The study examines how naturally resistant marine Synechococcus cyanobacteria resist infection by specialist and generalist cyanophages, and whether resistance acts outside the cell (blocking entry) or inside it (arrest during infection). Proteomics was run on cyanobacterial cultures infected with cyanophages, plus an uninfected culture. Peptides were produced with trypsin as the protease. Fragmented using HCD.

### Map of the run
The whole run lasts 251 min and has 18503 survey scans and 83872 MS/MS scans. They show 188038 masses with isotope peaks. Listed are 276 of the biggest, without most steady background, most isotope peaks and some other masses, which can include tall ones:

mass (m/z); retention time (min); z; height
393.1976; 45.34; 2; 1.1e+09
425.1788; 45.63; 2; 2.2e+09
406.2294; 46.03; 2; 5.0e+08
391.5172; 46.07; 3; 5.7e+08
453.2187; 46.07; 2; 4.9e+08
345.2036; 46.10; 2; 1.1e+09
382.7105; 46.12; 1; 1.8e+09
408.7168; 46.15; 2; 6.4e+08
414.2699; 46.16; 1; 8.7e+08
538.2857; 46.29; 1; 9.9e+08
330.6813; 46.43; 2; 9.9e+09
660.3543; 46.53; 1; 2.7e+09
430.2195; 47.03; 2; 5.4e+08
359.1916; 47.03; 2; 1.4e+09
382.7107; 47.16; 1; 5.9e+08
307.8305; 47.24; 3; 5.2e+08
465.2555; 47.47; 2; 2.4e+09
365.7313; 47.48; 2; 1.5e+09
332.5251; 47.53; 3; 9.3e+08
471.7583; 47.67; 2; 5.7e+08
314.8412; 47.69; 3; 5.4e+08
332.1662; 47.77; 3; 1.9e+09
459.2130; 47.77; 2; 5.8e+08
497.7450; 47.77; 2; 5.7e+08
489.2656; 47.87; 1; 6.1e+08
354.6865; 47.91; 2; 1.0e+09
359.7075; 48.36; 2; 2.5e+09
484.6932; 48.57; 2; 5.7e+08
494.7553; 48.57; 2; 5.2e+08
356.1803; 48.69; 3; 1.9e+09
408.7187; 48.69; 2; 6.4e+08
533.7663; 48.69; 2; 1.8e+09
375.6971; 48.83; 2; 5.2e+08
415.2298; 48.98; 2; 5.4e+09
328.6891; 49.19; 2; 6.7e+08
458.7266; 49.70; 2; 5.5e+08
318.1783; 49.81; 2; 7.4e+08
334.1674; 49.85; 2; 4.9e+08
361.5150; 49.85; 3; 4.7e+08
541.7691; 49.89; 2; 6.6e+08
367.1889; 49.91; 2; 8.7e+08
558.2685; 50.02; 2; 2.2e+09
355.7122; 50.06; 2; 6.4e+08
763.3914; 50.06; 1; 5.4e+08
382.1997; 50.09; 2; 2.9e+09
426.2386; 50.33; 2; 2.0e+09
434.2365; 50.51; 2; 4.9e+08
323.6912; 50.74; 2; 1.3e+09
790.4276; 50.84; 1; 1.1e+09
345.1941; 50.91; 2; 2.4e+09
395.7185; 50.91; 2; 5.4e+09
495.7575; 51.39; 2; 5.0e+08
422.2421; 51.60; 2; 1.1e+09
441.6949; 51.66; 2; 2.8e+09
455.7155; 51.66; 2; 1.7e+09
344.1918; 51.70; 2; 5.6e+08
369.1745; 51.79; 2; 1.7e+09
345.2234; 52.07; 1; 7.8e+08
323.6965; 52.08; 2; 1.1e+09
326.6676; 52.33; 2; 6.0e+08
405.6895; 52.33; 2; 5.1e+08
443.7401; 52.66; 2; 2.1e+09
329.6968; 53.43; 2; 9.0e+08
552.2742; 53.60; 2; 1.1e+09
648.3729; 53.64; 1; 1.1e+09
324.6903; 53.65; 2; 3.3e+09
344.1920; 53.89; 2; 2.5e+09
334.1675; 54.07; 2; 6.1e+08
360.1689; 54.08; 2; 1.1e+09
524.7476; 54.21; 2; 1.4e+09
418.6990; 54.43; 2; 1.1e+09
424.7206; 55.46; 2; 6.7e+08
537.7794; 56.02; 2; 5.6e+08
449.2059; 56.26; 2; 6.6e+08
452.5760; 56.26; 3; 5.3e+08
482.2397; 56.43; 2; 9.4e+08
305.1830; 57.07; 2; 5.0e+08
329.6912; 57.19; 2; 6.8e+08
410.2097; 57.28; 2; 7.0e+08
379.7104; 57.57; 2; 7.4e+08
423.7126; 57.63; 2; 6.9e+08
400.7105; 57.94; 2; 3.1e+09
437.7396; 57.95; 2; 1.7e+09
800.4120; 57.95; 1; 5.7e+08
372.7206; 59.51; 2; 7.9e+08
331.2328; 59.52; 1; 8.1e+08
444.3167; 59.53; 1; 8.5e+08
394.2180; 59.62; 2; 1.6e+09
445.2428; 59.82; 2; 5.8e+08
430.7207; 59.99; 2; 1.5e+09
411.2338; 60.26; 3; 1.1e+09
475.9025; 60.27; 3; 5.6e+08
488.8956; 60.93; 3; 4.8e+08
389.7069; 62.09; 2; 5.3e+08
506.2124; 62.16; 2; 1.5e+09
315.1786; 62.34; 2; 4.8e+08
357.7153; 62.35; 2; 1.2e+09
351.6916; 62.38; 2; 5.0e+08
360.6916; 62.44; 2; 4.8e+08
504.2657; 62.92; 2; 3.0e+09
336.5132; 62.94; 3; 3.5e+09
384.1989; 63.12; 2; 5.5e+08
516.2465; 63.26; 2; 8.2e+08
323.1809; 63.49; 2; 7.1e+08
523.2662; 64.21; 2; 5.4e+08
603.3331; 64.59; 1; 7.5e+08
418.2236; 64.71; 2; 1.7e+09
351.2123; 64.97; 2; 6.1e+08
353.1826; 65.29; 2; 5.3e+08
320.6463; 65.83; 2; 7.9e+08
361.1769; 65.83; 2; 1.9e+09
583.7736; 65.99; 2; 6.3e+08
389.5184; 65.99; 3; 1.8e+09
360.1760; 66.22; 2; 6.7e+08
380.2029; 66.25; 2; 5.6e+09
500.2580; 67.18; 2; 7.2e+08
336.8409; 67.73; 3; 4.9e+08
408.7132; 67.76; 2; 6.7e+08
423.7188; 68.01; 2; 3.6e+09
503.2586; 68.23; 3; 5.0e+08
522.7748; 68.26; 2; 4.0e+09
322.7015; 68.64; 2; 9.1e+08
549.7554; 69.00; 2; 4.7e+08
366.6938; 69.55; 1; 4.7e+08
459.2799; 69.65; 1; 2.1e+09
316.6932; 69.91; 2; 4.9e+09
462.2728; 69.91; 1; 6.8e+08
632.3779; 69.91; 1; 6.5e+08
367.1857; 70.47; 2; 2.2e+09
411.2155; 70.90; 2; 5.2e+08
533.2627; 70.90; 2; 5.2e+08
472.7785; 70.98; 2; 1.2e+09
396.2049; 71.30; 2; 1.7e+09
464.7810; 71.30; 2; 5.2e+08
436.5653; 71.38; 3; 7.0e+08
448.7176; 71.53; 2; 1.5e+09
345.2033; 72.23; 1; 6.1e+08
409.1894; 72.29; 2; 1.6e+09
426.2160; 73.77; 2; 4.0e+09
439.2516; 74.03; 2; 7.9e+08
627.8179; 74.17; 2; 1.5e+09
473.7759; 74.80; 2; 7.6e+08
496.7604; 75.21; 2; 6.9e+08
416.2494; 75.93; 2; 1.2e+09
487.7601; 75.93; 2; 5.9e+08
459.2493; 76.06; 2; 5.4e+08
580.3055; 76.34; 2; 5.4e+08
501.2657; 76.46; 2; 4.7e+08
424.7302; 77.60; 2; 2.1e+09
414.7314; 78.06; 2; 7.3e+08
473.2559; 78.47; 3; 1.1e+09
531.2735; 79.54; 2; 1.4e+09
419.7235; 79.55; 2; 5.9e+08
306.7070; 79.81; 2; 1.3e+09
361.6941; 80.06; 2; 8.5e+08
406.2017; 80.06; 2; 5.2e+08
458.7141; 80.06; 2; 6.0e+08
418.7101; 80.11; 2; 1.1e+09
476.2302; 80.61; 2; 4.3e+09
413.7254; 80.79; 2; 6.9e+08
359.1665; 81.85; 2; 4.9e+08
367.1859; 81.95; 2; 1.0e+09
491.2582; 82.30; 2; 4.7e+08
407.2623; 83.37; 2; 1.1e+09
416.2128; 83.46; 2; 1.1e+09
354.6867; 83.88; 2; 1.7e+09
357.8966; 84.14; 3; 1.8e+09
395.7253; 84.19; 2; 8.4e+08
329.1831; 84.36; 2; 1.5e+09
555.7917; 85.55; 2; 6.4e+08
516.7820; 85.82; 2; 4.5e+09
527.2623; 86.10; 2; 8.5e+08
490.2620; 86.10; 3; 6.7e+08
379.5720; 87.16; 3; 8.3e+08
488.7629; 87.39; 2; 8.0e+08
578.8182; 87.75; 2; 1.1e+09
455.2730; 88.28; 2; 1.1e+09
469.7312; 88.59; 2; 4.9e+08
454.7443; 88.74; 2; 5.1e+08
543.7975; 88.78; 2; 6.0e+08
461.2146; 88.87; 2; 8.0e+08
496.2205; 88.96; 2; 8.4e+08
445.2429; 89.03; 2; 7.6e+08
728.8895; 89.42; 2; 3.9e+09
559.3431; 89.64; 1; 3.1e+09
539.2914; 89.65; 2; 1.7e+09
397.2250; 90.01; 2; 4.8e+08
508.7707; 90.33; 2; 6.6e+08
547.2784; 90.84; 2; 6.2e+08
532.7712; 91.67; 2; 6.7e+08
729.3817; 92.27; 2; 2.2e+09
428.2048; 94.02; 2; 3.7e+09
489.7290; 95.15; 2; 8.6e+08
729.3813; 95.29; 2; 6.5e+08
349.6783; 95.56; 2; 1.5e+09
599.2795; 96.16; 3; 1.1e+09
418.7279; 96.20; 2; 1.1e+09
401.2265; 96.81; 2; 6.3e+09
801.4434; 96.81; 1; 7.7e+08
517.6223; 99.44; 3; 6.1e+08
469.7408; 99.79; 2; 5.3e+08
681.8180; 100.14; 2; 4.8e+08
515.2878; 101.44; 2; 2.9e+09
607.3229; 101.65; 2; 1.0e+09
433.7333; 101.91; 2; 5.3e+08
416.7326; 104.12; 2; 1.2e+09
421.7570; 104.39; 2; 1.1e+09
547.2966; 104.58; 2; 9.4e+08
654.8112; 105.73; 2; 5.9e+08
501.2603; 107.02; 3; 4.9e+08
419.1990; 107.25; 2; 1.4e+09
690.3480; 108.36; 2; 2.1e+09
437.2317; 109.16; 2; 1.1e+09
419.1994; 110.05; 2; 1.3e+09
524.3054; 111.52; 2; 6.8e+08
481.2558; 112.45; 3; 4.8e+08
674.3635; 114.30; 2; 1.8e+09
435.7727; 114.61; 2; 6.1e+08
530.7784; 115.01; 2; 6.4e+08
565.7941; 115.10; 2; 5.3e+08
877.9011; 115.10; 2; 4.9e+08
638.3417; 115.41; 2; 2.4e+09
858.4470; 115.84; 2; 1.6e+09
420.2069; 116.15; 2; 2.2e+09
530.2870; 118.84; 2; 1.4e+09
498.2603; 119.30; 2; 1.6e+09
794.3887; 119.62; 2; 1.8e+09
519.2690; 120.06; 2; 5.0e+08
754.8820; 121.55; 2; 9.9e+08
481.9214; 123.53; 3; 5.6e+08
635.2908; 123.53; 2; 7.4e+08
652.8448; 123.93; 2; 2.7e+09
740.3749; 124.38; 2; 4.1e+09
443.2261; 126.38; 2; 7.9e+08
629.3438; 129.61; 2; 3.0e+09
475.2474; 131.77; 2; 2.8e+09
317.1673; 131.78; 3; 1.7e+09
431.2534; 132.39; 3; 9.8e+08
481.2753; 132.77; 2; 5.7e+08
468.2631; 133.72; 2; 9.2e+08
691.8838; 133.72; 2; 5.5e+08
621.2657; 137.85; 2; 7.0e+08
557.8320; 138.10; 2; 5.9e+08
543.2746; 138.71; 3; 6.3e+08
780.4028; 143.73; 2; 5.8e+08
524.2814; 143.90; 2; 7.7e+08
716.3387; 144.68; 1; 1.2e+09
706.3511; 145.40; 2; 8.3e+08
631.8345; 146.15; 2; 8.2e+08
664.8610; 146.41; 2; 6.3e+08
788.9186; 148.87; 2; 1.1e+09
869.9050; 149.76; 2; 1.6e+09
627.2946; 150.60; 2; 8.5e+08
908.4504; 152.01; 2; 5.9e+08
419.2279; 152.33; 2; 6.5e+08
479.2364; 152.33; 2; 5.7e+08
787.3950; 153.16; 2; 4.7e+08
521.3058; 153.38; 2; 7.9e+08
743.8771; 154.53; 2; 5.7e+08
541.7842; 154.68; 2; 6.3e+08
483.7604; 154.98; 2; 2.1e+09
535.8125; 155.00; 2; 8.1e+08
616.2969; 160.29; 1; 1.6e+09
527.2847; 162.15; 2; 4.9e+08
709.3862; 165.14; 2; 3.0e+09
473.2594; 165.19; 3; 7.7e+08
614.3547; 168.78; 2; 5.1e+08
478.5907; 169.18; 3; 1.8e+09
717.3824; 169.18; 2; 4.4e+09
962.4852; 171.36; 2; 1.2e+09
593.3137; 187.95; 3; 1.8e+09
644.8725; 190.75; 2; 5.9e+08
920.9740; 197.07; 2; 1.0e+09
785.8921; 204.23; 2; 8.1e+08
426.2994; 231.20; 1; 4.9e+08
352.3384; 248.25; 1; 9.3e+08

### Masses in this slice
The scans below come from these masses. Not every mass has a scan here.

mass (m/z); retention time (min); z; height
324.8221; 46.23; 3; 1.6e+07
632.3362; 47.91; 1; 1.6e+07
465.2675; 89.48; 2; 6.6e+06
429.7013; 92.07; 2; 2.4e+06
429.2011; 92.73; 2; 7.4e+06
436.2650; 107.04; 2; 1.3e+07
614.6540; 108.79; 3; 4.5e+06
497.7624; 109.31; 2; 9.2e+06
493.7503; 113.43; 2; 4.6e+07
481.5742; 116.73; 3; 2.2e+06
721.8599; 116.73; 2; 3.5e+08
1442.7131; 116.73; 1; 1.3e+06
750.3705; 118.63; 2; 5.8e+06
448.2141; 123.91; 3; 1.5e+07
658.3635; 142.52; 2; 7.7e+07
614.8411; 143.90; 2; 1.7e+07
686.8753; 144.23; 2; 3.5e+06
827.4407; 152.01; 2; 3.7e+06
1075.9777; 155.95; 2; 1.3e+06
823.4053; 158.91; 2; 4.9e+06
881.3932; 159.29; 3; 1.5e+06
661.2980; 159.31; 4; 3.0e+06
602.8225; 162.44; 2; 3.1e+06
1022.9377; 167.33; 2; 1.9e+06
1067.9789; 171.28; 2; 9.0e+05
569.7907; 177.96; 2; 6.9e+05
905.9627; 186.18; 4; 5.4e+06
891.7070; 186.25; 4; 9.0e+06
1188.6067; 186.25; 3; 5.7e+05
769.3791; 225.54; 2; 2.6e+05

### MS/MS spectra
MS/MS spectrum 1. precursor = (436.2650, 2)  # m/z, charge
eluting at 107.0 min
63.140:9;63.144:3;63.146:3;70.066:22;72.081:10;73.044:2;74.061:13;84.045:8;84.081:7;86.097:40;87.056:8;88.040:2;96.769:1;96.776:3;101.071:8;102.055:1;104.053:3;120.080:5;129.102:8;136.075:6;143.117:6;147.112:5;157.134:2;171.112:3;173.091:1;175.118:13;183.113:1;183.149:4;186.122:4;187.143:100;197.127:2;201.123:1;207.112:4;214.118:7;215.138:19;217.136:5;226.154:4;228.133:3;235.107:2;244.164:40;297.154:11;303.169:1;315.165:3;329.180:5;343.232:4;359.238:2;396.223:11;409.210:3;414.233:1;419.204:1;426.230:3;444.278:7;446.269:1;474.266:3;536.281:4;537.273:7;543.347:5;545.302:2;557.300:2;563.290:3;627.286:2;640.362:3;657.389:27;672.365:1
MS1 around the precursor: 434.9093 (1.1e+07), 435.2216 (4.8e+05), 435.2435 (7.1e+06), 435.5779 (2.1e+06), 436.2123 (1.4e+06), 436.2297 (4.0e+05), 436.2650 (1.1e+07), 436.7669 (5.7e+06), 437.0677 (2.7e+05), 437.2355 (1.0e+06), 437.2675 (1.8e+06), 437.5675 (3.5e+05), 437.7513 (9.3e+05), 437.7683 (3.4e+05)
Interpreted peaks:
70.066,immonium P
72.081,immonium V
74.061,a1
84.081,immonium K-NH3
86.097,immonium L/I
87.056,immonium N
129.102,y1-H2O
147.112,y1
183.113,int VT-H2O
186.122,int NV-CO
187.143,a2
197.127,b2-H2O
201.123,int VT
214.118,int NV
215.138,b2
226.154,y2-H2O
228.133,int LN
244.164,y2
297.154,int NVT-H2O
315.165,int NVT
329.180,b3
343.232,y3
414.233,int NVTV
444.278,y4
543.347,y5
640.362,y6-NH3
657.389,y6
Potential peptides:
  TLNVTVPK (99%)

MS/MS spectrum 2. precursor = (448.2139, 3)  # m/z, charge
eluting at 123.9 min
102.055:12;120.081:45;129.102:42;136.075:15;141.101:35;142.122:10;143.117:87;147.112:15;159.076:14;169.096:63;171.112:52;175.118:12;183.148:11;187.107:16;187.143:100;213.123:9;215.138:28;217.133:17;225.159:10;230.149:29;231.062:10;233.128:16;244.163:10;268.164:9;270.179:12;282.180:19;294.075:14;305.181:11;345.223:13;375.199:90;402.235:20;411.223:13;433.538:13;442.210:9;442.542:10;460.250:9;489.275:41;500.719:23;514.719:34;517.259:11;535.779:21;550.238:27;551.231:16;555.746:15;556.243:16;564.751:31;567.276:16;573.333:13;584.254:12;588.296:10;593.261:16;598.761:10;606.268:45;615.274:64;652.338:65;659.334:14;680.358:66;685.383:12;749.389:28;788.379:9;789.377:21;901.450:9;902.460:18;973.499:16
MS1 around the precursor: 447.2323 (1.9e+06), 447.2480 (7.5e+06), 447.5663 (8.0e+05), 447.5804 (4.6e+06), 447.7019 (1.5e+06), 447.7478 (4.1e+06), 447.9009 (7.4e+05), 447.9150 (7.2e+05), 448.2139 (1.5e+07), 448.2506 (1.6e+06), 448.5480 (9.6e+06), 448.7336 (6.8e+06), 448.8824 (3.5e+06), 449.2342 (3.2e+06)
Interpreted peaks: none
Potential peptides: no confident match

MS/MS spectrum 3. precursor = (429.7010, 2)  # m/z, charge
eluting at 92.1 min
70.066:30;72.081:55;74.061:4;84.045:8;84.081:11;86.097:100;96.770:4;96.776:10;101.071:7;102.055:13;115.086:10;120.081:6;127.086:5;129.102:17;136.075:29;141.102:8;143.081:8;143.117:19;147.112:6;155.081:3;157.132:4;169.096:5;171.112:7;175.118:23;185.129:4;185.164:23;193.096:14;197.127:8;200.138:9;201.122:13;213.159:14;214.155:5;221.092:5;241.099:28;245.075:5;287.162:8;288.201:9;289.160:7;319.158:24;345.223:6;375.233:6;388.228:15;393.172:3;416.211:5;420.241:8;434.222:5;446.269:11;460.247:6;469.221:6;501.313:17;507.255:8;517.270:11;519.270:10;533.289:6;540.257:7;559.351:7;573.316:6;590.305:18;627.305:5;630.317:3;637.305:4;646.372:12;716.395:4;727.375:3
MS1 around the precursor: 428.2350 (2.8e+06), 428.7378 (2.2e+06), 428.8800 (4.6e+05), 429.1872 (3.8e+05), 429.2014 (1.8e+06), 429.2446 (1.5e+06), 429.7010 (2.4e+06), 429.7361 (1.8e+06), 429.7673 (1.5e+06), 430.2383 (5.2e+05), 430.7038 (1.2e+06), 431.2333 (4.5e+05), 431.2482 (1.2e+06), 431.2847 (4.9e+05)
Interpreted peaks:
70.066,immonium P
120.081,immonium F
136.075,immonium Y
175.118,y1
193.096,a2
221.092,b2
287.162,y5-CH4SO^2
319.158,y5^2
469.221,y3
540.257,y4
573.316,y5-CH4SO
637.305,y5
Potential peptides:
  YGPAFM(+15.99)R as its M+1 isotope (50%)

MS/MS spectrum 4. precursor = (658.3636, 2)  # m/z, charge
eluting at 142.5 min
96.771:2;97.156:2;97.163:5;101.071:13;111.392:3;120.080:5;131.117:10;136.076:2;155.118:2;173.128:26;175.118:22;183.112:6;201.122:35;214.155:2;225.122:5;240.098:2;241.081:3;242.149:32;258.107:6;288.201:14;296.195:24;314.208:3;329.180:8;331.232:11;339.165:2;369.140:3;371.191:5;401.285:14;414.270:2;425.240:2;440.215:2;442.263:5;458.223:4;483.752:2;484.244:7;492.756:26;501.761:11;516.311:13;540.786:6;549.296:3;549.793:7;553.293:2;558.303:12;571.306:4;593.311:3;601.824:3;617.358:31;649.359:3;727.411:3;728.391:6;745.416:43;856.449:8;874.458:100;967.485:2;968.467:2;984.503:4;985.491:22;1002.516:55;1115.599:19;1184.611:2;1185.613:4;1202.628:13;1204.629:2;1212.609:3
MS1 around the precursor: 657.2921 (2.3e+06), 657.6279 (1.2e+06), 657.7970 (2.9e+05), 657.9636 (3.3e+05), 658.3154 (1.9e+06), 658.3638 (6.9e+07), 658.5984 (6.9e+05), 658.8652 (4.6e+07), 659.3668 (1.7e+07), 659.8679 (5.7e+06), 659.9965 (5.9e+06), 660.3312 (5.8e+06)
Interpreted peaks:
101.071,immonium Q
173.128,a2
175.118,y1
183.112,b2-H2O
201.122,b2
214.155,int LQ-CO
240.098,int QE-H2O
242.149,int LQ
258.107,int QE
288.201,y2
296.195,b3-H2O
314.208,b3
329.180,int SLQ
371.191,int LQE
401.285,y3
414.270,a4
425.240,b4-NH3
442.263,b4
458.223,int SLQE
492.756,y8-H2O^2
501.761,y8^2
516.311,y4
549.296,y9-H2O^2
549.793,y9-NH3^2
553.293,b5-H2O
558.303,y9^2
571.306,b5
593.311,y10-NH3^2
601.824,y10^2
617.358,y5
649.359,prec-H2O^2
727.411,y6-H2O
728.391,y6-NH3
745.416,y6
856.449,y7-H2O
874.458,y7
984.503,y8-H2O
985.491,y8-NH3
1002.516,y8
1115.599,y9
1184.611,y10-H2O
1185.613,y10-NH3
1202.628,y10
Potential peptides:
  LSLQEQTDIIR (99%)

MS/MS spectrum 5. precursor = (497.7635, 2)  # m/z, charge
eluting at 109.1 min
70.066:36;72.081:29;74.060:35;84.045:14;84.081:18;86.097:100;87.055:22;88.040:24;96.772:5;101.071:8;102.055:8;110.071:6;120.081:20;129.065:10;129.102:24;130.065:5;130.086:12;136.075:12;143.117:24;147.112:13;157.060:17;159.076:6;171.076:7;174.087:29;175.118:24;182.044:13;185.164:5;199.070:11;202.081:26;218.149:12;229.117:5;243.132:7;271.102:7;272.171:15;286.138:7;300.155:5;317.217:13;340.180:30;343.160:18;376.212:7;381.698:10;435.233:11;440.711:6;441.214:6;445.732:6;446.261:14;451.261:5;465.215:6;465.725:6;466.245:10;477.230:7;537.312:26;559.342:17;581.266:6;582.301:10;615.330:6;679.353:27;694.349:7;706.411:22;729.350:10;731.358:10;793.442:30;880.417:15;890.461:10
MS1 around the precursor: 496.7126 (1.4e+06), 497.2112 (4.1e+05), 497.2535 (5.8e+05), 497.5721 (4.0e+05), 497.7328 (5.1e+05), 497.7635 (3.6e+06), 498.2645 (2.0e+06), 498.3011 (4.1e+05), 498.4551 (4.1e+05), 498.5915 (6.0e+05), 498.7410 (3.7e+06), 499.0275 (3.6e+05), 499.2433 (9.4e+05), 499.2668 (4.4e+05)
Interpreted peaks:
72.081,immonium V
84.045,immonium E-H2O
84.081,immonium K-NH3
86.097,immonium L/I
87.055,a1
102.055,immonium E
120.081,immonium F
129.102,y1-H2O
130.086,y1-NH3
147.112,y1
174.087,a2
202.081,b2
218.149,y2
271.102,b3-H2O
300.155,int EVA
317.217,y3
446.261,y4
477.230,int SFIE
559.342,y5
706.411,y6
793.442,y7
Potential peptides:
  NSSFIEVAK (99%)

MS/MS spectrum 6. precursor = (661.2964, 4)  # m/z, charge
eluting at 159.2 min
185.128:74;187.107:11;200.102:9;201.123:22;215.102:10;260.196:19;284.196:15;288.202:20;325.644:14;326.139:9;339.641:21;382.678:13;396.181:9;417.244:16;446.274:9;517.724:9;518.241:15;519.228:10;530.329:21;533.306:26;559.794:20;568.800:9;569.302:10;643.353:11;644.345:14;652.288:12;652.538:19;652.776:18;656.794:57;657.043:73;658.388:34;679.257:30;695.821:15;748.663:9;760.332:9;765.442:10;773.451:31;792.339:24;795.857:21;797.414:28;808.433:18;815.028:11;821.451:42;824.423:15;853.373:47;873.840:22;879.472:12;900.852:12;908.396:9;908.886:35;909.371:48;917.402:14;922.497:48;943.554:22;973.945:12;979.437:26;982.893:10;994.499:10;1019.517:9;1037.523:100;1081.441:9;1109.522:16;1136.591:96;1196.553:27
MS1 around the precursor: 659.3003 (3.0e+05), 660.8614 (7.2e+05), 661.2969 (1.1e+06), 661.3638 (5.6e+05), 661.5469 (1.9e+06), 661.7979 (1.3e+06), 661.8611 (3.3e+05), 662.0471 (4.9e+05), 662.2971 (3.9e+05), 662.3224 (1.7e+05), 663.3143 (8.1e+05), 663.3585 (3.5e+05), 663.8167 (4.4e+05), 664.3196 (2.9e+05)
Interpreted peaks:
200.102,b2
260.196,y2
339.641,b6-H2O^2
396.181,b7-H2O^2
446.274,y3
517.724,b9-H2O^2
518.241,b5-H2O
519.228,b5-NH3
533.306,y4
643.353,y5-H2O
656.794,prec-H2O^4
657.043,prec-NH3^4
679.257,b6-NH3
695.821,y12^2
748.663,y19^3
792.339,b7-NH3
795.857,y14^2
808.433,y6
815.028,y21^3
853.373,y15^2
873.840,b16-NH3^2
879.472,y7
908.396,y16-H2O^2
917.402,y16^2
973.945,y17^2
982.893,b18-NH3^2
994.499,y8
1109.522,y9
1196.553,y10
Potential peptides:
  QAAQHC(+57.02)LQDAEGHSDDAFQSWLK (99%)
Probably mixed in: AIVDTYQLEIR [z=2] - b2 185.128, b3 284.196, y2 288.202, y3 417.244, y4 530.329, y5 658.388, y6 821.451, y7 922.497, y8 1037.523, y9 1136.591

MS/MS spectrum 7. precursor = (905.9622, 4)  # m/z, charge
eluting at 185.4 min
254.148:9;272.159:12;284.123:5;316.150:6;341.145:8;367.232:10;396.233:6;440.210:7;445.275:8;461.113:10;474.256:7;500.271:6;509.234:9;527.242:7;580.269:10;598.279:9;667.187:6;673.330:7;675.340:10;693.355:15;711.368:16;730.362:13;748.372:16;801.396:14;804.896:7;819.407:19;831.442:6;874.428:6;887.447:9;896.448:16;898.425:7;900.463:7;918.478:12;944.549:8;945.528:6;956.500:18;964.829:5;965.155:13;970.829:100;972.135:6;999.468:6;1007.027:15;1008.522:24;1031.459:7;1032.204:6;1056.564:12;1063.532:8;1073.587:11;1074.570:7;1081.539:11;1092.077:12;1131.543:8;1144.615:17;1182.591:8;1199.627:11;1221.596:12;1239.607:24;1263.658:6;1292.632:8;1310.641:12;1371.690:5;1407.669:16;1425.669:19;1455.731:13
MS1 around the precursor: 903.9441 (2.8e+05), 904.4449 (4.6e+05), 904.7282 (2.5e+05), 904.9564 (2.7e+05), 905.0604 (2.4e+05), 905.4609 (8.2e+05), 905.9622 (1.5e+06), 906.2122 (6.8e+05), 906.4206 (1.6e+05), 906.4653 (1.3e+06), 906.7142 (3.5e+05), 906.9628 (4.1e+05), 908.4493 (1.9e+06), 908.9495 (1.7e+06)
Interpreted peaks: none
Potential peptides: none found

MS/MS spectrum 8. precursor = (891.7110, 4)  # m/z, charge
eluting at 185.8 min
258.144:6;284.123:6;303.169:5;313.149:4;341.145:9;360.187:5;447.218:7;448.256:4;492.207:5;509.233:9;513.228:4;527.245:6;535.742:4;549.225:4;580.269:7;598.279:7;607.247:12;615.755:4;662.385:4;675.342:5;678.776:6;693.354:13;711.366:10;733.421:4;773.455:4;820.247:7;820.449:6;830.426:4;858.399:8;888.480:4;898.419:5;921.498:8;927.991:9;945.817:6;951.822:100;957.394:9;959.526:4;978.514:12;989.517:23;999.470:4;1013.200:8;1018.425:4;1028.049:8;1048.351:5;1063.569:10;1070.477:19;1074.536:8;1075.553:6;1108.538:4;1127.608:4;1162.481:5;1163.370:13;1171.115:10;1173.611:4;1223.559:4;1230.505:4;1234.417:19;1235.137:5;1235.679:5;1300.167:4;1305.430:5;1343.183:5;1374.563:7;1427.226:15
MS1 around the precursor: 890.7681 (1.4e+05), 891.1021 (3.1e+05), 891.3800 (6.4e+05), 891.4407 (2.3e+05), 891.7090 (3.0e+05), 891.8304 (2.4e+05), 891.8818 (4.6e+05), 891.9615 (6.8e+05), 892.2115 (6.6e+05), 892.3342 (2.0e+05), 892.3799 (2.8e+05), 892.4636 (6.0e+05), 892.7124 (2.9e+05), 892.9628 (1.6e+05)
Interpreted peaks:
258.144,int SVA
284.123,int GPE
313.149,a4
341.145,b4
509.233,b6-H2O
513.228,int PASEQ
527.245,b6
580.269,b7-H2O
598.279,b7
693.354,b8-H2O
711.366,b8
773.455,y6
888.480,y7
927.991,y16^2
951.822,y26^3
959.526,y8
978.514,y17^2
989.517,y27^3
1013.200,y28^3
1028.049,y18^2
1063.569,y19^2
1074.536,y9
1127.608,y20^2
1171.115,y21^2
1173.611,y10
1235.137,y22^2
1343.183,y24^2
1427.226,y26^2
Potential peptides:
  GGPESVALPASEQSQAVTPVKVEEVDADLEDLKR (90%)

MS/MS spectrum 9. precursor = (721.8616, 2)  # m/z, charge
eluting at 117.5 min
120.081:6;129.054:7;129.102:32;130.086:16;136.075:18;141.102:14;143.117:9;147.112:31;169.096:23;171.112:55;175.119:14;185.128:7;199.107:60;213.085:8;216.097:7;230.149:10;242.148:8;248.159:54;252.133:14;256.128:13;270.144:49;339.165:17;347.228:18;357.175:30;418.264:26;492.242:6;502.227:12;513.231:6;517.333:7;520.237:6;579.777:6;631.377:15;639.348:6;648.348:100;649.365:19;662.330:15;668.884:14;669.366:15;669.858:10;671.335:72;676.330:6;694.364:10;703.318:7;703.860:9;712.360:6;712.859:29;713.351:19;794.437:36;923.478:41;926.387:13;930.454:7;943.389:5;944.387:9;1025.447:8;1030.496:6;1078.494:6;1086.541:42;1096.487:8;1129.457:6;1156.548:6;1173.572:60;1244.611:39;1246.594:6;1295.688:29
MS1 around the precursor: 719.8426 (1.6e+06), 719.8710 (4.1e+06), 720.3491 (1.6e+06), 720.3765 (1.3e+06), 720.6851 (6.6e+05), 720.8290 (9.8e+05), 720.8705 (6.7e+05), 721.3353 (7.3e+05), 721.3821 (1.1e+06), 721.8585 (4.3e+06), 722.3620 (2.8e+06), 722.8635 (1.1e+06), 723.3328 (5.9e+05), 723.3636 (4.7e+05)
Interpreted peaks:
129.102,y1-H2O
130.086,y1-NH3
136.075,immonium Y
141.102,int PA-CO
147.112,y1
169.096,int PA
171.112,a2
199.107,b2
230.149,y2-H2O
242.148,a3
248.159,y2
252.133,b3-H2O
256.128,int PAS
270.144,b3
339.165,b4-H2O
347.228,y3
357.175,b4
418.264,y4
492.242,a5
502.227,b5-H2O
517.333,y5
520.237,b5
631.377,y6
662.330,y12-H2O^2
671.335,y12^2
712.859,prec-H2O^2
713.351,prec-NH3^2
794.437,y7
923.478,y8
926.387,b8
1025.447,b9
1086.541,y9
1096.487,b10
1156.548,y10-NH3
1173.572,y10
1244.611,y11
Potential peptides:
  TPASYEYNVAVTK (99%)

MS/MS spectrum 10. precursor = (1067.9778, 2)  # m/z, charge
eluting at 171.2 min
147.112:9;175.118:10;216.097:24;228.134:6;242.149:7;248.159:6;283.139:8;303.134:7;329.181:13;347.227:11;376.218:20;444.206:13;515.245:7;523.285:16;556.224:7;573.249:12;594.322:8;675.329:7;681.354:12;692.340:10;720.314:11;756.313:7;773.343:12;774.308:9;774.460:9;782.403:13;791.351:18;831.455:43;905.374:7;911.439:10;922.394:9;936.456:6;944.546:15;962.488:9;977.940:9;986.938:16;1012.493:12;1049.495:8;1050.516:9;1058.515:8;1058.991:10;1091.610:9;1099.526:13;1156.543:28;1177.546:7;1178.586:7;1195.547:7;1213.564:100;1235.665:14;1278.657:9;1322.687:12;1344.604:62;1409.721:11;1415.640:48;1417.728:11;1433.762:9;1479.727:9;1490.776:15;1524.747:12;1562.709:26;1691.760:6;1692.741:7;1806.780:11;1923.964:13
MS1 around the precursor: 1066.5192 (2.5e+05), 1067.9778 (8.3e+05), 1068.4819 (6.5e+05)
Interpreted peaks:
147.112,y1
216.097,b2
228.134,int NL
248.159,y2
329.181,b3
376.218,y4
444.206,b4
523.285,y5
556.224,b5-NH3
573.249,b5
594.322,y6
681.354,y7
720.314,b6
773.343,b7-H2O
782.403,y8
791.351,b7
905.374,b8-NH3
911.439,y9
922.394,b8
1012.493,y10
1099.526,y11
1156.543,y12
1195.547,y13-H2O
1213.564,y13
1344.604,y14
1415.640,y15
1562.709,y16
1691.760,y17
1806.780,y18
Potential peptides:
  TNLDEFAMGGSTETSAFGATK (99%)

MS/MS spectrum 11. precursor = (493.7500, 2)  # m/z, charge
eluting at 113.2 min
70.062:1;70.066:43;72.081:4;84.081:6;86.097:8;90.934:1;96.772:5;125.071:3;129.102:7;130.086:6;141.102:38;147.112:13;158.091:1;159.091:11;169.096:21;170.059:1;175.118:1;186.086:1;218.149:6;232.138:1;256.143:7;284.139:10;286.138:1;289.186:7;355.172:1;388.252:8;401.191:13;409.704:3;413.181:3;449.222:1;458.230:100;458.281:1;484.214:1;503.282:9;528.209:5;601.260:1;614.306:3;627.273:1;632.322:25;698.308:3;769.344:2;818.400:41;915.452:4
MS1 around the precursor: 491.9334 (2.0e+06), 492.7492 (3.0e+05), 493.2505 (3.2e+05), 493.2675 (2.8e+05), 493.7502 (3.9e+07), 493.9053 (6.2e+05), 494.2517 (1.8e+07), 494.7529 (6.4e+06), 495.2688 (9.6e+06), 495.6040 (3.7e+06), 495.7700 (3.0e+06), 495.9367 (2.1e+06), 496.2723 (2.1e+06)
Interpreted peaks:
70.066,immonium P
72.081,immonium V
84.081,immonium K-NH3
129.102,y1-H2O
130.086,y1-NH3
141.102,a2
147.112,y1
159.091,immonium W
169.096,b2
218.149,y2
256.143,int PW-CO
284.139,int PW
286.138,int DVA
289.186,y3
355.172,b3
388.252,y4
401.191,y7-NH3^2
409.704,y7^2
413.181,int PWE
449.222,y8-H2O^2
458.230,y8^2
484.214,b4
503.282,y5
528.209,int PWED
614.306,y6-H2O
627.273,int PWEDV
632.322,y6
698.308,b6
769.344,b7
818.400,y7
915.452,y8
Potential peptides:
  APWEDVAAK (99%)

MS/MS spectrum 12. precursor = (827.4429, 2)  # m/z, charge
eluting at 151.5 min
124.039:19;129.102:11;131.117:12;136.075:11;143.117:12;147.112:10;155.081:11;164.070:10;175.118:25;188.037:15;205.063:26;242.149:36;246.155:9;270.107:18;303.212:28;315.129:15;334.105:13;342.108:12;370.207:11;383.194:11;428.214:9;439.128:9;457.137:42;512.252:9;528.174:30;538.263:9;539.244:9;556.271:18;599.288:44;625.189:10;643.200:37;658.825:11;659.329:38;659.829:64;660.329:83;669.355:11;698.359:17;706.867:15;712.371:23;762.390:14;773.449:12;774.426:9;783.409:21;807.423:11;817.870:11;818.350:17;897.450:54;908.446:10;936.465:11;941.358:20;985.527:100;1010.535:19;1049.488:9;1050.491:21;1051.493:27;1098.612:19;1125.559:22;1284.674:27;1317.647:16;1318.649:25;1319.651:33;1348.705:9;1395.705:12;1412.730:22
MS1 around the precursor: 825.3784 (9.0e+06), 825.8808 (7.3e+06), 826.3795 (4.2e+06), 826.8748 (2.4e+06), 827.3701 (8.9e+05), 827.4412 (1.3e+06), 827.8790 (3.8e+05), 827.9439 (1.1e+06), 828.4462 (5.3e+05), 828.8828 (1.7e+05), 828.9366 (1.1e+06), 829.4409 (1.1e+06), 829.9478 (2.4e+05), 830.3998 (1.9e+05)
Interpreted peaks:
175.118,y1
242.149,b2
303.212,y2
315.129,int QGE
370.207,b3
428.214,int QGEI
538.263,b5-H2O
539.244,b5-NH3
556.271,b5
669.355,b6
698.359,y12-NH3^2
706.867,y12^2
762.390,y13-NH3^2
773.449,y6
985.527,y8
1098.612,y9
1284.674,y11
1395.705,y12-NH3
1412.730,y12
Potential peptides:
  IQQGEIPDILEDKR (99%)

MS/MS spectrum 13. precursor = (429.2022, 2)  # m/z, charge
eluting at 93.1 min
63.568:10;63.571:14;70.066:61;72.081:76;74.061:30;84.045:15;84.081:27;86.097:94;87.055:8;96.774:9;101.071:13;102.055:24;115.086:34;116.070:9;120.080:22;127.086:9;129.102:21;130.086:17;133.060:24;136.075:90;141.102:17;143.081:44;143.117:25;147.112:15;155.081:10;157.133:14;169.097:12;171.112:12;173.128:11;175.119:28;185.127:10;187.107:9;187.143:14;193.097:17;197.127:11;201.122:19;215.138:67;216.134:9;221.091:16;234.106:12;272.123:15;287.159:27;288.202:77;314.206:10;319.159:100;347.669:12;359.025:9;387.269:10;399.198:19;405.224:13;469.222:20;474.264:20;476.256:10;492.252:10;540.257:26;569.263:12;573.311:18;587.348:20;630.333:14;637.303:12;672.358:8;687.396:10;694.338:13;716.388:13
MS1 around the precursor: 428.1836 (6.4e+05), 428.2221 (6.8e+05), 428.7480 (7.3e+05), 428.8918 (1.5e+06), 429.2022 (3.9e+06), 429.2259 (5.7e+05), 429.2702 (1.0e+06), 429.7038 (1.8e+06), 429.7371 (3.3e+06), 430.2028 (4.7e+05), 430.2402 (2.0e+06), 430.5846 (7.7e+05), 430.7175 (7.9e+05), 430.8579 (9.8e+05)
Interpreted peaks:
70.066,immonium P
120.080,immonium F
136.075,immonium Y
175.119,y1
193.097,a2
221.091,b2
287.159,y5-CH4SO^2
319.159,y5^2
347.669,y6^2
405.224,y3-CH4SO
469.222,y3
476.256,y4-CH4SO
540.257,y4
573.311,y5-CH4SO
630.333,y6-CH4SO
637.303,y5
694.338,y6
Potential peptides:
  YGPAFM(+15.99)R (99%)
Probably mixed in: AAEIADIR [z=2] - b2 143.081, b3 272.123, y2 288.202, y4 474.264, y5 587.348, y6 716.388

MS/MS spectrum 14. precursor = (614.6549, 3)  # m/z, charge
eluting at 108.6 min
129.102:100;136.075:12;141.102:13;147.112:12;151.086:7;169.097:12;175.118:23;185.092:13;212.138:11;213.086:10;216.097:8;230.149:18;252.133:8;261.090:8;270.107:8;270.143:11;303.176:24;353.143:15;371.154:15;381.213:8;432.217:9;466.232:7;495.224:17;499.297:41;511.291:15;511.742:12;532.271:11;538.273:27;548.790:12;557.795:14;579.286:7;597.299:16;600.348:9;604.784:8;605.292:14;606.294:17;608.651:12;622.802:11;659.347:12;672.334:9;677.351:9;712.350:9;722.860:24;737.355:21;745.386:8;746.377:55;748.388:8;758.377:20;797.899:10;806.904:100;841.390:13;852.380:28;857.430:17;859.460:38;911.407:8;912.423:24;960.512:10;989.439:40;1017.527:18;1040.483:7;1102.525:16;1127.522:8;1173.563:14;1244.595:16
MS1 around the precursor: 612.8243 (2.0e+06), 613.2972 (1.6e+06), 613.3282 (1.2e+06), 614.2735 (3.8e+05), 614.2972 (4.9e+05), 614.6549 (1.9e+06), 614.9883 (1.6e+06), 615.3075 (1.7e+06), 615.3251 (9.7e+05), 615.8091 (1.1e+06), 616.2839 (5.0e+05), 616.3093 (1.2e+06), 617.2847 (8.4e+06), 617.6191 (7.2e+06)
Interpreted peaks:
141.102,int PA-CO
169.097,int PA
175.118,y1
212.138,b2-H2O
230.149,b2
252.133,int TPA-H2O
270.143,int TPA
303.176,y2
381.213,b4-NH3
432.217,y3
495.224,y8^2
538.273,y15^3
579.286,y4
608.651,prec-H2O^3
622.802,y11^2
672.334,y12^2
722.860,y13^2
737.355,y6
758.377,y14^2
797.899,y15-H2O^2
806.904,y15^2
852.380,y7
857.430,y16^2
989.439,y8
1102.525,y9
1173.563,y10
1244.595,y11
Potential peptides:
  KTPATVAAIHDSAFEQR (99%)

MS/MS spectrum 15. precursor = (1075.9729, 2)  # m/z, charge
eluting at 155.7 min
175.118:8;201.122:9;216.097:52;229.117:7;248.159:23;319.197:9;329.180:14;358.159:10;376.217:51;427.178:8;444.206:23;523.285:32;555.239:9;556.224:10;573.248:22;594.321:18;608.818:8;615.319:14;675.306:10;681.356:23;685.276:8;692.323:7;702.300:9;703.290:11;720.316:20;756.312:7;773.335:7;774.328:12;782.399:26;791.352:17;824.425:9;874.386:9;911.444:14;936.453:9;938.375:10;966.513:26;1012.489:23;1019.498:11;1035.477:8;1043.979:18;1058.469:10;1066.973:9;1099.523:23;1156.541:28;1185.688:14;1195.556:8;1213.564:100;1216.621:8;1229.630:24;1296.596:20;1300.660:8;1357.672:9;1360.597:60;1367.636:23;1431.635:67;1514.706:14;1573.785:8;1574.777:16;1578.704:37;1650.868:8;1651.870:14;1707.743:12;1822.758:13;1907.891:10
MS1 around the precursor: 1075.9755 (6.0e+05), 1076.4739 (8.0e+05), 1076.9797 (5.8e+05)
Compared with scan 10, this peptide measures about 15.99 Da heavier. The peaks in common include scan 10's y6, y7, y8, y9, y10, y11, y12 and y13. Moved by the same mass: that scan's y14 to 1360.597, y15 to 1431.635, y16 to 1578.704, y17 to 1707.743, y18 to 1822.758.
Interpreted peaks:
201.122,int LD-CO
216.097,b2
229.117,int LD
248.159,y2
319.197,y3
329.180,b3
358.159,int LDE
376.217,y4
427.178,b4-NH3
444.206,b4
523.285,y5
555.239,b5-H2O
556.224,b5-NH3
573.248,b5
594.321,y6
681.356,y7
692.323,a6
702.300,b6-H2O
703.290,b6-NH3
720.316,b6
773.335,b7-H2O
774.328,b7-NH3
782.399,y8
791.352,b7
874.386,b8-CH4SO
911.444,y9
1012.489,y10
1043.979,prec-CH4SO^2
1066.973,prec-H2O^2
1099.523,y11
1156.541,y12
1195.556,y13-H2O
1213.564,y13
1296.596,y14-CH4SO
1360.597,y14
1367.636,y15-CH4SO
1431.635,y15
1514.706,y16-CH4SO
1578.704,y16
1707.743,y17
1822.758,y18
Potential peptides:
  TNLDEFAM(+15.99)GGSTETSAFGATK (90%)

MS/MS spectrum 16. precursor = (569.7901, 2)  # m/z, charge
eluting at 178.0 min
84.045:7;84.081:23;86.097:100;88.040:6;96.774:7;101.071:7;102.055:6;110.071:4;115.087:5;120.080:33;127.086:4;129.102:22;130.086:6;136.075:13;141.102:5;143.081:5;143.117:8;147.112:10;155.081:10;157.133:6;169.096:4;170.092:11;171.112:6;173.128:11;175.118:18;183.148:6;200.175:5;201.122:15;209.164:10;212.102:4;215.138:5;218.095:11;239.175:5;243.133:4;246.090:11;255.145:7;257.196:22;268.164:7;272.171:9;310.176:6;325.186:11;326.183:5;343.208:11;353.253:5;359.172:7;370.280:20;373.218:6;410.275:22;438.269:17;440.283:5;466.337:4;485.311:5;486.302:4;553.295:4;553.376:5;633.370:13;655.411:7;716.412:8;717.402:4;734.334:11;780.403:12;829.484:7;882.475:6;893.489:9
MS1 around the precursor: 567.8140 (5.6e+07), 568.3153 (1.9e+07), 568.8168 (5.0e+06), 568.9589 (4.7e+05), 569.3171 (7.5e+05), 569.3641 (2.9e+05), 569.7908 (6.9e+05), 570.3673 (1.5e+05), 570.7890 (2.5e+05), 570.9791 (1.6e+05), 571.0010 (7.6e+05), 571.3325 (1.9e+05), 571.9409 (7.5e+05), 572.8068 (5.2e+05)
Interpreted peaks:
86.097,immonium L/I
120.080,immonium F
175.118,y1
218.095,a2
246.090,b2
255.145,y2-NH3
272.171,y2
359.172,b3
373.218,y3
486.302,y4
633.370,y5
780.403,y6
893.489,y7
Potential peptides:
  NMIM(+15.99)FLTPR (99%)

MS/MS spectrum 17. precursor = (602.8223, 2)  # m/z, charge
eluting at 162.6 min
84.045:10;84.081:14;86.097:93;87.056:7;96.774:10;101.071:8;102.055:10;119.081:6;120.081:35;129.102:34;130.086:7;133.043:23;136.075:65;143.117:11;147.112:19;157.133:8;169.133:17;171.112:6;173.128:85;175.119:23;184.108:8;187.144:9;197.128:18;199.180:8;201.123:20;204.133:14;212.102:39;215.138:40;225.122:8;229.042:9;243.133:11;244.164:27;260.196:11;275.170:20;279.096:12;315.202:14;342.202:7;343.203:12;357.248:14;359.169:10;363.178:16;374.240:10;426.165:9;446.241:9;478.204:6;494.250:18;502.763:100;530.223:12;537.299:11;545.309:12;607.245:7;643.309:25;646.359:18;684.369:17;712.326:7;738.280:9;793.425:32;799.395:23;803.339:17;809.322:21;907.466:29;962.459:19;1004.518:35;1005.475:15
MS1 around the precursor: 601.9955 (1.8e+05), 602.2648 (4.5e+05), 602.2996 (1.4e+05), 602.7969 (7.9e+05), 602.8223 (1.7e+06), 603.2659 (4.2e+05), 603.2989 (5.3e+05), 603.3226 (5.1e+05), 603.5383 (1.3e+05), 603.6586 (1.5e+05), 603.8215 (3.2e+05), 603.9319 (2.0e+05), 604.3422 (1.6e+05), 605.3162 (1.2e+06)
Interpreted peaks:
84.081,immonium K-NH3
86.097,immonium L/I
87.056,immonium N
120.081,immonium F
129.102,y1-H2O
130.086,y1-NH3
147.112,y1
173.128,a2
184.108,int PN-CO
201.123,b2
212.102,int PN
244.164,y2
315.202,y3
359.169,int PNF
446.241,y4
494.250,y9-NH3^2
502.763,y9^2
545.309,y5
643.309,b6-NH3
646.359,y6
793.425,y7
907.466,y8
1004.518,y9
Potential peptides:
  SIPNFTVMAPK (99%)

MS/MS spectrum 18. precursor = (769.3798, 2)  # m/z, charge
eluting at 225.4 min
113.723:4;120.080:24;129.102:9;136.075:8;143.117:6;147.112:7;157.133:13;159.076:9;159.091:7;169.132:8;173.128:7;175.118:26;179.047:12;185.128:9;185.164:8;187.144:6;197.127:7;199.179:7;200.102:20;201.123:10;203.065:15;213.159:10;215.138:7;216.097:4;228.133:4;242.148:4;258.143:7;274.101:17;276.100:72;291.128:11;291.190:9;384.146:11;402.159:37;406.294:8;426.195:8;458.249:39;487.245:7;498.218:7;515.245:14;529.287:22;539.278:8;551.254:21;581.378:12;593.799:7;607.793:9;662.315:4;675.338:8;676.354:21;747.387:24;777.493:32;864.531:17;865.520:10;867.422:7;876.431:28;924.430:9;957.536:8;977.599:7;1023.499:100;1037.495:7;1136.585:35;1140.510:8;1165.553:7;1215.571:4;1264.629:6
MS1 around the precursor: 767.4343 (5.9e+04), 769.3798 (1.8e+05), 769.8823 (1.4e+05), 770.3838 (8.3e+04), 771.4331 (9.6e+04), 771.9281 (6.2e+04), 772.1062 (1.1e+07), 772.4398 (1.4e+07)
Interpreted peaks:
120.080,immonium F
159.091,immonium W
175.118,y1
200.102,int AQ
203.065,b2
242.148,int QI
274.101,b3
384.146,b4-H2O
402.159,b4
458.249,y3
498.218,b5-NH3
515.245,b5
529.287,y4
662.315,b6
676.354,y5
747.387,y6
876.431,y7
1023.499,y8
1136.585,y9
1264.629,y10
Potential peptides:
  SDAQIFEAFAPWR (90%)

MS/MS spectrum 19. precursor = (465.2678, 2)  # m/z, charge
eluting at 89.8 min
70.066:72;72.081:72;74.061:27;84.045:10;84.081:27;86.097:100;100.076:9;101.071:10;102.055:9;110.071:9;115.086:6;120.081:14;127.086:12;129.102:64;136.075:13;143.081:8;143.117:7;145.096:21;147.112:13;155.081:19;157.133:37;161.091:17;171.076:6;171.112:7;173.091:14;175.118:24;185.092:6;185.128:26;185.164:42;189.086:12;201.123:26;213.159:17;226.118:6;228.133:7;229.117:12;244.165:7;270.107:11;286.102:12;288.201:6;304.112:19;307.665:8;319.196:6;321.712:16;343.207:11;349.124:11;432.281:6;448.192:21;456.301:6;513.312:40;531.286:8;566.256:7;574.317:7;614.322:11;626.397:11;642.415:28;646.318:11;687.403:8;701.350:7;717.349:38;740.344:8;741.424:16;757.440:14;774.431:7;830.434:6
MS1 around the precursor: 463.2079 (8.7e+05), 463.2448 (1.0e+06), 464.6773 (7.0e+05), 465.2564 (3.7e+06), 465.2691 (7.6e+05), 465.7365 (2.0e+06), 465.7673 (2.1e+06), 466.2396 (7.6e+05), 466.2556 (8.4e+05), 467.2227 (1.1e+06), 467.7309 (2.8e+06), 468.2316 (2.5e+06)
Interpreted peaks:
70.066,immonium P
74.061,immonium T
84.081,immonium K-NH3
86.097,immonium L/I
129.102,y1-H2O
145.096,a2
147.112,y1
155.081,b2-H2O
173.091,b2
201.123,y2-NH3
270.107,b3-H2O
319.196,y3
321.712,y6^2
432.281,y4
642.415,y6
757.440,y7
Potential peptides:
  ATDPILTAK (98%)

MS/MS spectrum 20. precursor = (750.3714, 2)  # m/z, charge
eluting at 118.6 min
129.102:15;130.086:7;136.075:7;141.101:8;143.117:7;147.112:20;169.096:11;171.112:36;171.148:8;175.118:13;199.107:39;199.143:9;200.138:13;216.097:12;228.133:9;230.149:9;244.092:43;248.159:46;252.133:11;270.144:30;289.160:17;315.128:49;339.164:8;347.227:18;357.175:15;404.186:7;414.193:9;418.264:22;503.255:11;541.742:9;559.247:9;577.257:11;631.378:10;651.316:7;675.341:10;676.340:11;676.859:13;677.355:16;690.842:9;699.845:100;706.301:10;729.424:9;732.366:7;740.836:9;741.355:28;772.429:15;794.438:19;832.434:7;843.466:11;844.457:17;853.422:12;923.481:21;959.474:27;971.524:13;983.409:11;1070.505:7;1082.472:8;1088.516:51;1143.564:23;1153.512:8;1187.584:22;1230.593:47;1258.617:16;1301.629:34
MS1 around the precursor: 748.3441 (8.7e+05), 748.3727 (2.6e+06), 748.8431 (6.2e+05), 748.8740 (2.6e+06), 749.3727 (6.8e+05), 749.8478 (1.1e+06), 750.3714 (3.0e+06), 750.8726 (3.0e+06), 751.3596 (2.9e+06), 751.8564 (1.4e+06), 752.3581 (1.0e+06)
Interpreted peaks: none
Potential peptides: no confident match

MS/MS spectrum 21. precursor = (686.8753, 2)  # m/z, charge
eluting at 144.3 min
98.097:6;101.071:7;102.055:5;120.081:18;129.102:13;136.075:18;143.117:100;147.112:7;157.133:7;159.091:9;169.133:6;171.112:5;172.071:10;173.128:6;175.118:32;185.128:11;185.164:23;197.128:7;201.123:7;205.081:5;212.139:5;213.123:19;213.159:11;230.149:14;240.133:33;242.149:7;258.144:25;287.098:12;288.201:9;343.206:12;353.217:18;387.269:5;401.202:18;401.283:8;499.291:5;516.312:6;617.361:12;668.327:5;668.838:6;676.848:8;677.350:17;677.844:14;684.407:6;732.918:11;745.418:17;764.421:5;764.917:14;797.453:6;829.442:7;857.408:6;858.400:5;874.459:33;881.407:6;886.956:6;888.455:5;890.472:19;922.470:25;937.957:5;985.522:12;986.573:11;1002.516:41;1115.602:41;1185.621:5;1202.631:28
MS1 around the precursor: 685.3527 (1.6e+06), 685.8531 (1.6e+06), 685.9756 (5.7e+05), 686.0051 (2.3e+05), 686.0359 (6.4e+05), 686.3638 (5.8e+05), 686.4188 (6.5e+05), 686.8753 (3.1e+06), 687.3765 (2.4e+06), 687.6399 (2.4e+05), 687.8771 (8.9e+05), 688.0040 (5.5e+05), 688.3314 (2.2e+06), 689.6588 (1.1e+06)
Compared with scan 4, this peptide measures about 57.02 Da heavier. Recurring here: scan 4's y3, y4, y5, y6, y7, y8, y9 and y10. Shifted by that mass: scan 4's b2 to 258.144, b4 to 499.291.
Interpreted peaks:
101.071,immonium Q
102.055,immonium E
143.117,a1
171.112,b1
173.128,int SL-CO
175.118,y1
201.123,int SL
230.149,a2
240.133,b2-H2O
242.149,int LQ
258.144,b2
288.201,y2
353.217,b3-H2O
401.283,y3
499.291,b4
516.312,y4
617.361,y5
745.418,y6
874.459,y7
1002.516,y8
1115.602,y9
1202.631,y10
Potential peptides:
  (+57.02)-LSLQEQTDIIR (85%)

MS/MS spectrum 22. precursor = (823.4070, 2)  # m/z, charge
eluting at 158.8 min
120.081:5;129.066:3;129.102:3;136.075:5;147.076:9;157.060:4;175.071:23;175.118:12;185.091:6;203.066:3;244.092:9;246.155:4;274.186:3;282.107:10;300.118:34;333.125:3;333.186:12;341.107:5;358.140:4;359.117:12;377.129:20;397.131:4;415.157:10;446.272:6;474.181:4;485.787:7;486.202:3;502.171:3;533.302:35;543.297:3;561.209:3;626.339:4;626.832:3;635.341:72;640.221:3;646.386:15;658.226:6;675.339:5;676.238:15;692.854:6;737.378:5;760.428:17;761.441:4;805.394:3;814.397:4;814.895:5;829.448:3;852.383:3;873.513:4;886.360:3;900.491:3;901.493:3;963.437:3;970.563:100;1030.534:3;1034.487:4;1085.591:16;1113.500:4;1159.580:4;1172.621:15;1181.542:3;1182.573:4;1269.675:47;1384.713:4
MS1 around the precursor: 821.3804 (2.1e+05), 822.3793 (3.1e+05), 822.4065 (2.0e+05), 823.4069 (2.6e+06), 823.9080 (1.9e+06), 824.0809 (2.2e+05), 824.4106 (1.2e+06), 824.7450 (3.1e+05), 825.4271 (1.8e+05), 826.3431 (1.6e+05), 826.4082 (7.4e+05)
Interpreted peaks:
147.076,a2
157.060,b2-H2O
175.071,b2
175.118,y1
185.091,int PS
203.066,int SD
244.092,b3-H2O
246.155,y2
282.107,int SDP-H2O
300.118,int SDP
333.186,y3
359.117,b4-H2O
377.129,b4
446.272,y4
474.181,b5
485.787,y9^2
533.302,y5
543.297,y10^2
561.209,b6
626.339,y12-H2O^2
626.832,y12-NH3^2
635.341,y12^2
646.386,y6
658.226,b7-H2O
676.238,b7
692.854,y13^2
760.428,y7
814.397,prec-H2O^2
814.895,prec-NH3^2
873.513,y8
970.563,y9
1085.591,y10
1113.500,b11
1172.621,y11
1269.675,y12
1384.713,y13
Potential peptides:
  SSSDPSDPLNISLSAR (99%)

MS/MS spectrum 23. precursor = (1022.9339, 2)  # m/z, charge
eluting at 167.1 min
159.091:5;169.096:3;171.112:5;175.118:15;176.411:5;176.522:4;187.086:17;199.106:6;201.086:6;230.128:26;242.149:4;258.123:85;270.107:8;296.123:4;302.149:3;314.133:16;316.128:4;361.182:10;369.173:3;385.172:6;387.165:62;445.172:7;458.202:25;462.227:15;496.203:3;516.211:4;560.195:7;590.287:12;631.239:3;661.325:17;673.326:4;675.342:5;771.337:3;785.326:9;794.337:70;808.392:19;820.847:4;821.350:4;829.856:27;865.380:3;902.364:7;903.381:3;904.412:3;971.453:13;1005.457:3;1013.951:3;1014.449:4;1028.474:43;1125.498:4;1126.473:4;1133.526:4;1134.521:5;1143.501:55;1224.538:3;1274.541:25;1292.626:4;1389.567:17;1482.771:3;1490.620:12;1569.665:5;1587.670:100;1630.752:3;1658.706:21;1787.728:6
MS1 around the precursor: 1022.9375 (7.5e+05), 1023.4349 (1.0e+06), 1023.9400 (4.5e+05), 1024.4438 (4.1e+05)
Interpreted peaks:
159.091,immonium W
169.096,int AP
171.112,int PT-CO
175.118,y1
199.106,int PT
201.086,int EA
230.128,a2
258.123,b2
296.123,int PTD-H2O
314.133,int PTD
316.128,int WE
361.182,y3
385.172,int APTD
387.165,b3
445.172,int PTDM
458.202,b4
462.227,y4
590.287,y5
661.325,y6
785.326,y14-H2O^2
794.337,y14^2
808.392,y7
820.847,y15-H2O^2
821.350,y15-NH3^2
829.856,y15^2
902.364,b8
971.453,y8
1028.474,y9
1125.498,y10-H2O
1126.473,y10-NH3
1143.501,y10
1274.541,y11
1389.567,y12
1490.620,y13
1569.665,y14-H2O
1587.670,y14
1658.706,y15
Potential peptides:
  AWEAPTDMN(+0.98)GYFAQTGER (99%)

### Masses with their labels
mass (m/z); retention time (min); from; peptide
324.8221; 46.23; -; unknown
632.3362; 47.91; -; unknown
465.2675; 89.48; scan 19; ATDPILTAK
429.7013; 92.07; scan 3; YGPAFM(+15.99)R as its M+1 isotope (uncertain)
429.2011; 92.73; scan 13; YGPAFM(+15.99)R
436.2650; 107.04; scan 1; TLNVTVPK
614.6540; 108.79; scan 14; KTPATVAAIHDSAFEQR
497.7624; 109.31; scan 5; NSSFIEVAK
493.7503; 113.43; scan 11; APWEDVAAK
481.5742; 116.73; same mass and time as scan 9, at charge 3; TPASYEYNVAVTK
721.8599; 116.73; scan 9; TPASYEYNVAVTK
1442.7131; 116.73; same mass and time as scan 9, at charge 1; TPASYEYNVAVTK
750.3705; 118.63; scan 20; unknown
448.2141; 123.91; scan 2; unknown
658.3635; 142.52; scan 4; LSLQEQTDIIR
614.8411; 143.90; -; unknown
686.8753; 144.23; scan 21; (+57.02)-LSLQEQTDIIR
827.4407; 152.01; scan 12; IQQGEIPDILEDKR
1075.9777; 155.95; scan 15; TNLDEFAM(+15.99)GGSTETSAFGATK
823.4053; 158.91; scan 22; SSSDPSDPLNISLSAR
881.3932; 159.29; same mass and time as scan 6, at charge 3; QAAQHC(+57.02)LQDAEGHSDDAFQSWLK
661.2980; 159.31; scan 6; QAAQHC(+57.02)LQDAEGHSDDAFQSWLK
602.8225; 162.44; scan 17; SIPNFTVMAPK
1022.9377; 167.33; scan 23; AWEAPTDMN(+0.98)GYFAQTGER
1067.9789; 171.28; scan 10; TNLDEFAMGGSTETSAFGATK
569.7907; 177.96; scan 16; NMIM(+15.99)FLTPR
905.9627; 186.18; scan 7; unknown
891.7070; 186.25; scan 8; GGPESVALPASEQSQAVTPVKVEEVDADLEDLKR
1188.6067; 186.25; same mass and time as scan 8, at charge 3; GGPESVALPASEQSQAVTPVKVEEVDADLEDLKR
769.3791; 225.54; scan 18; SDAQIFEAFAPWR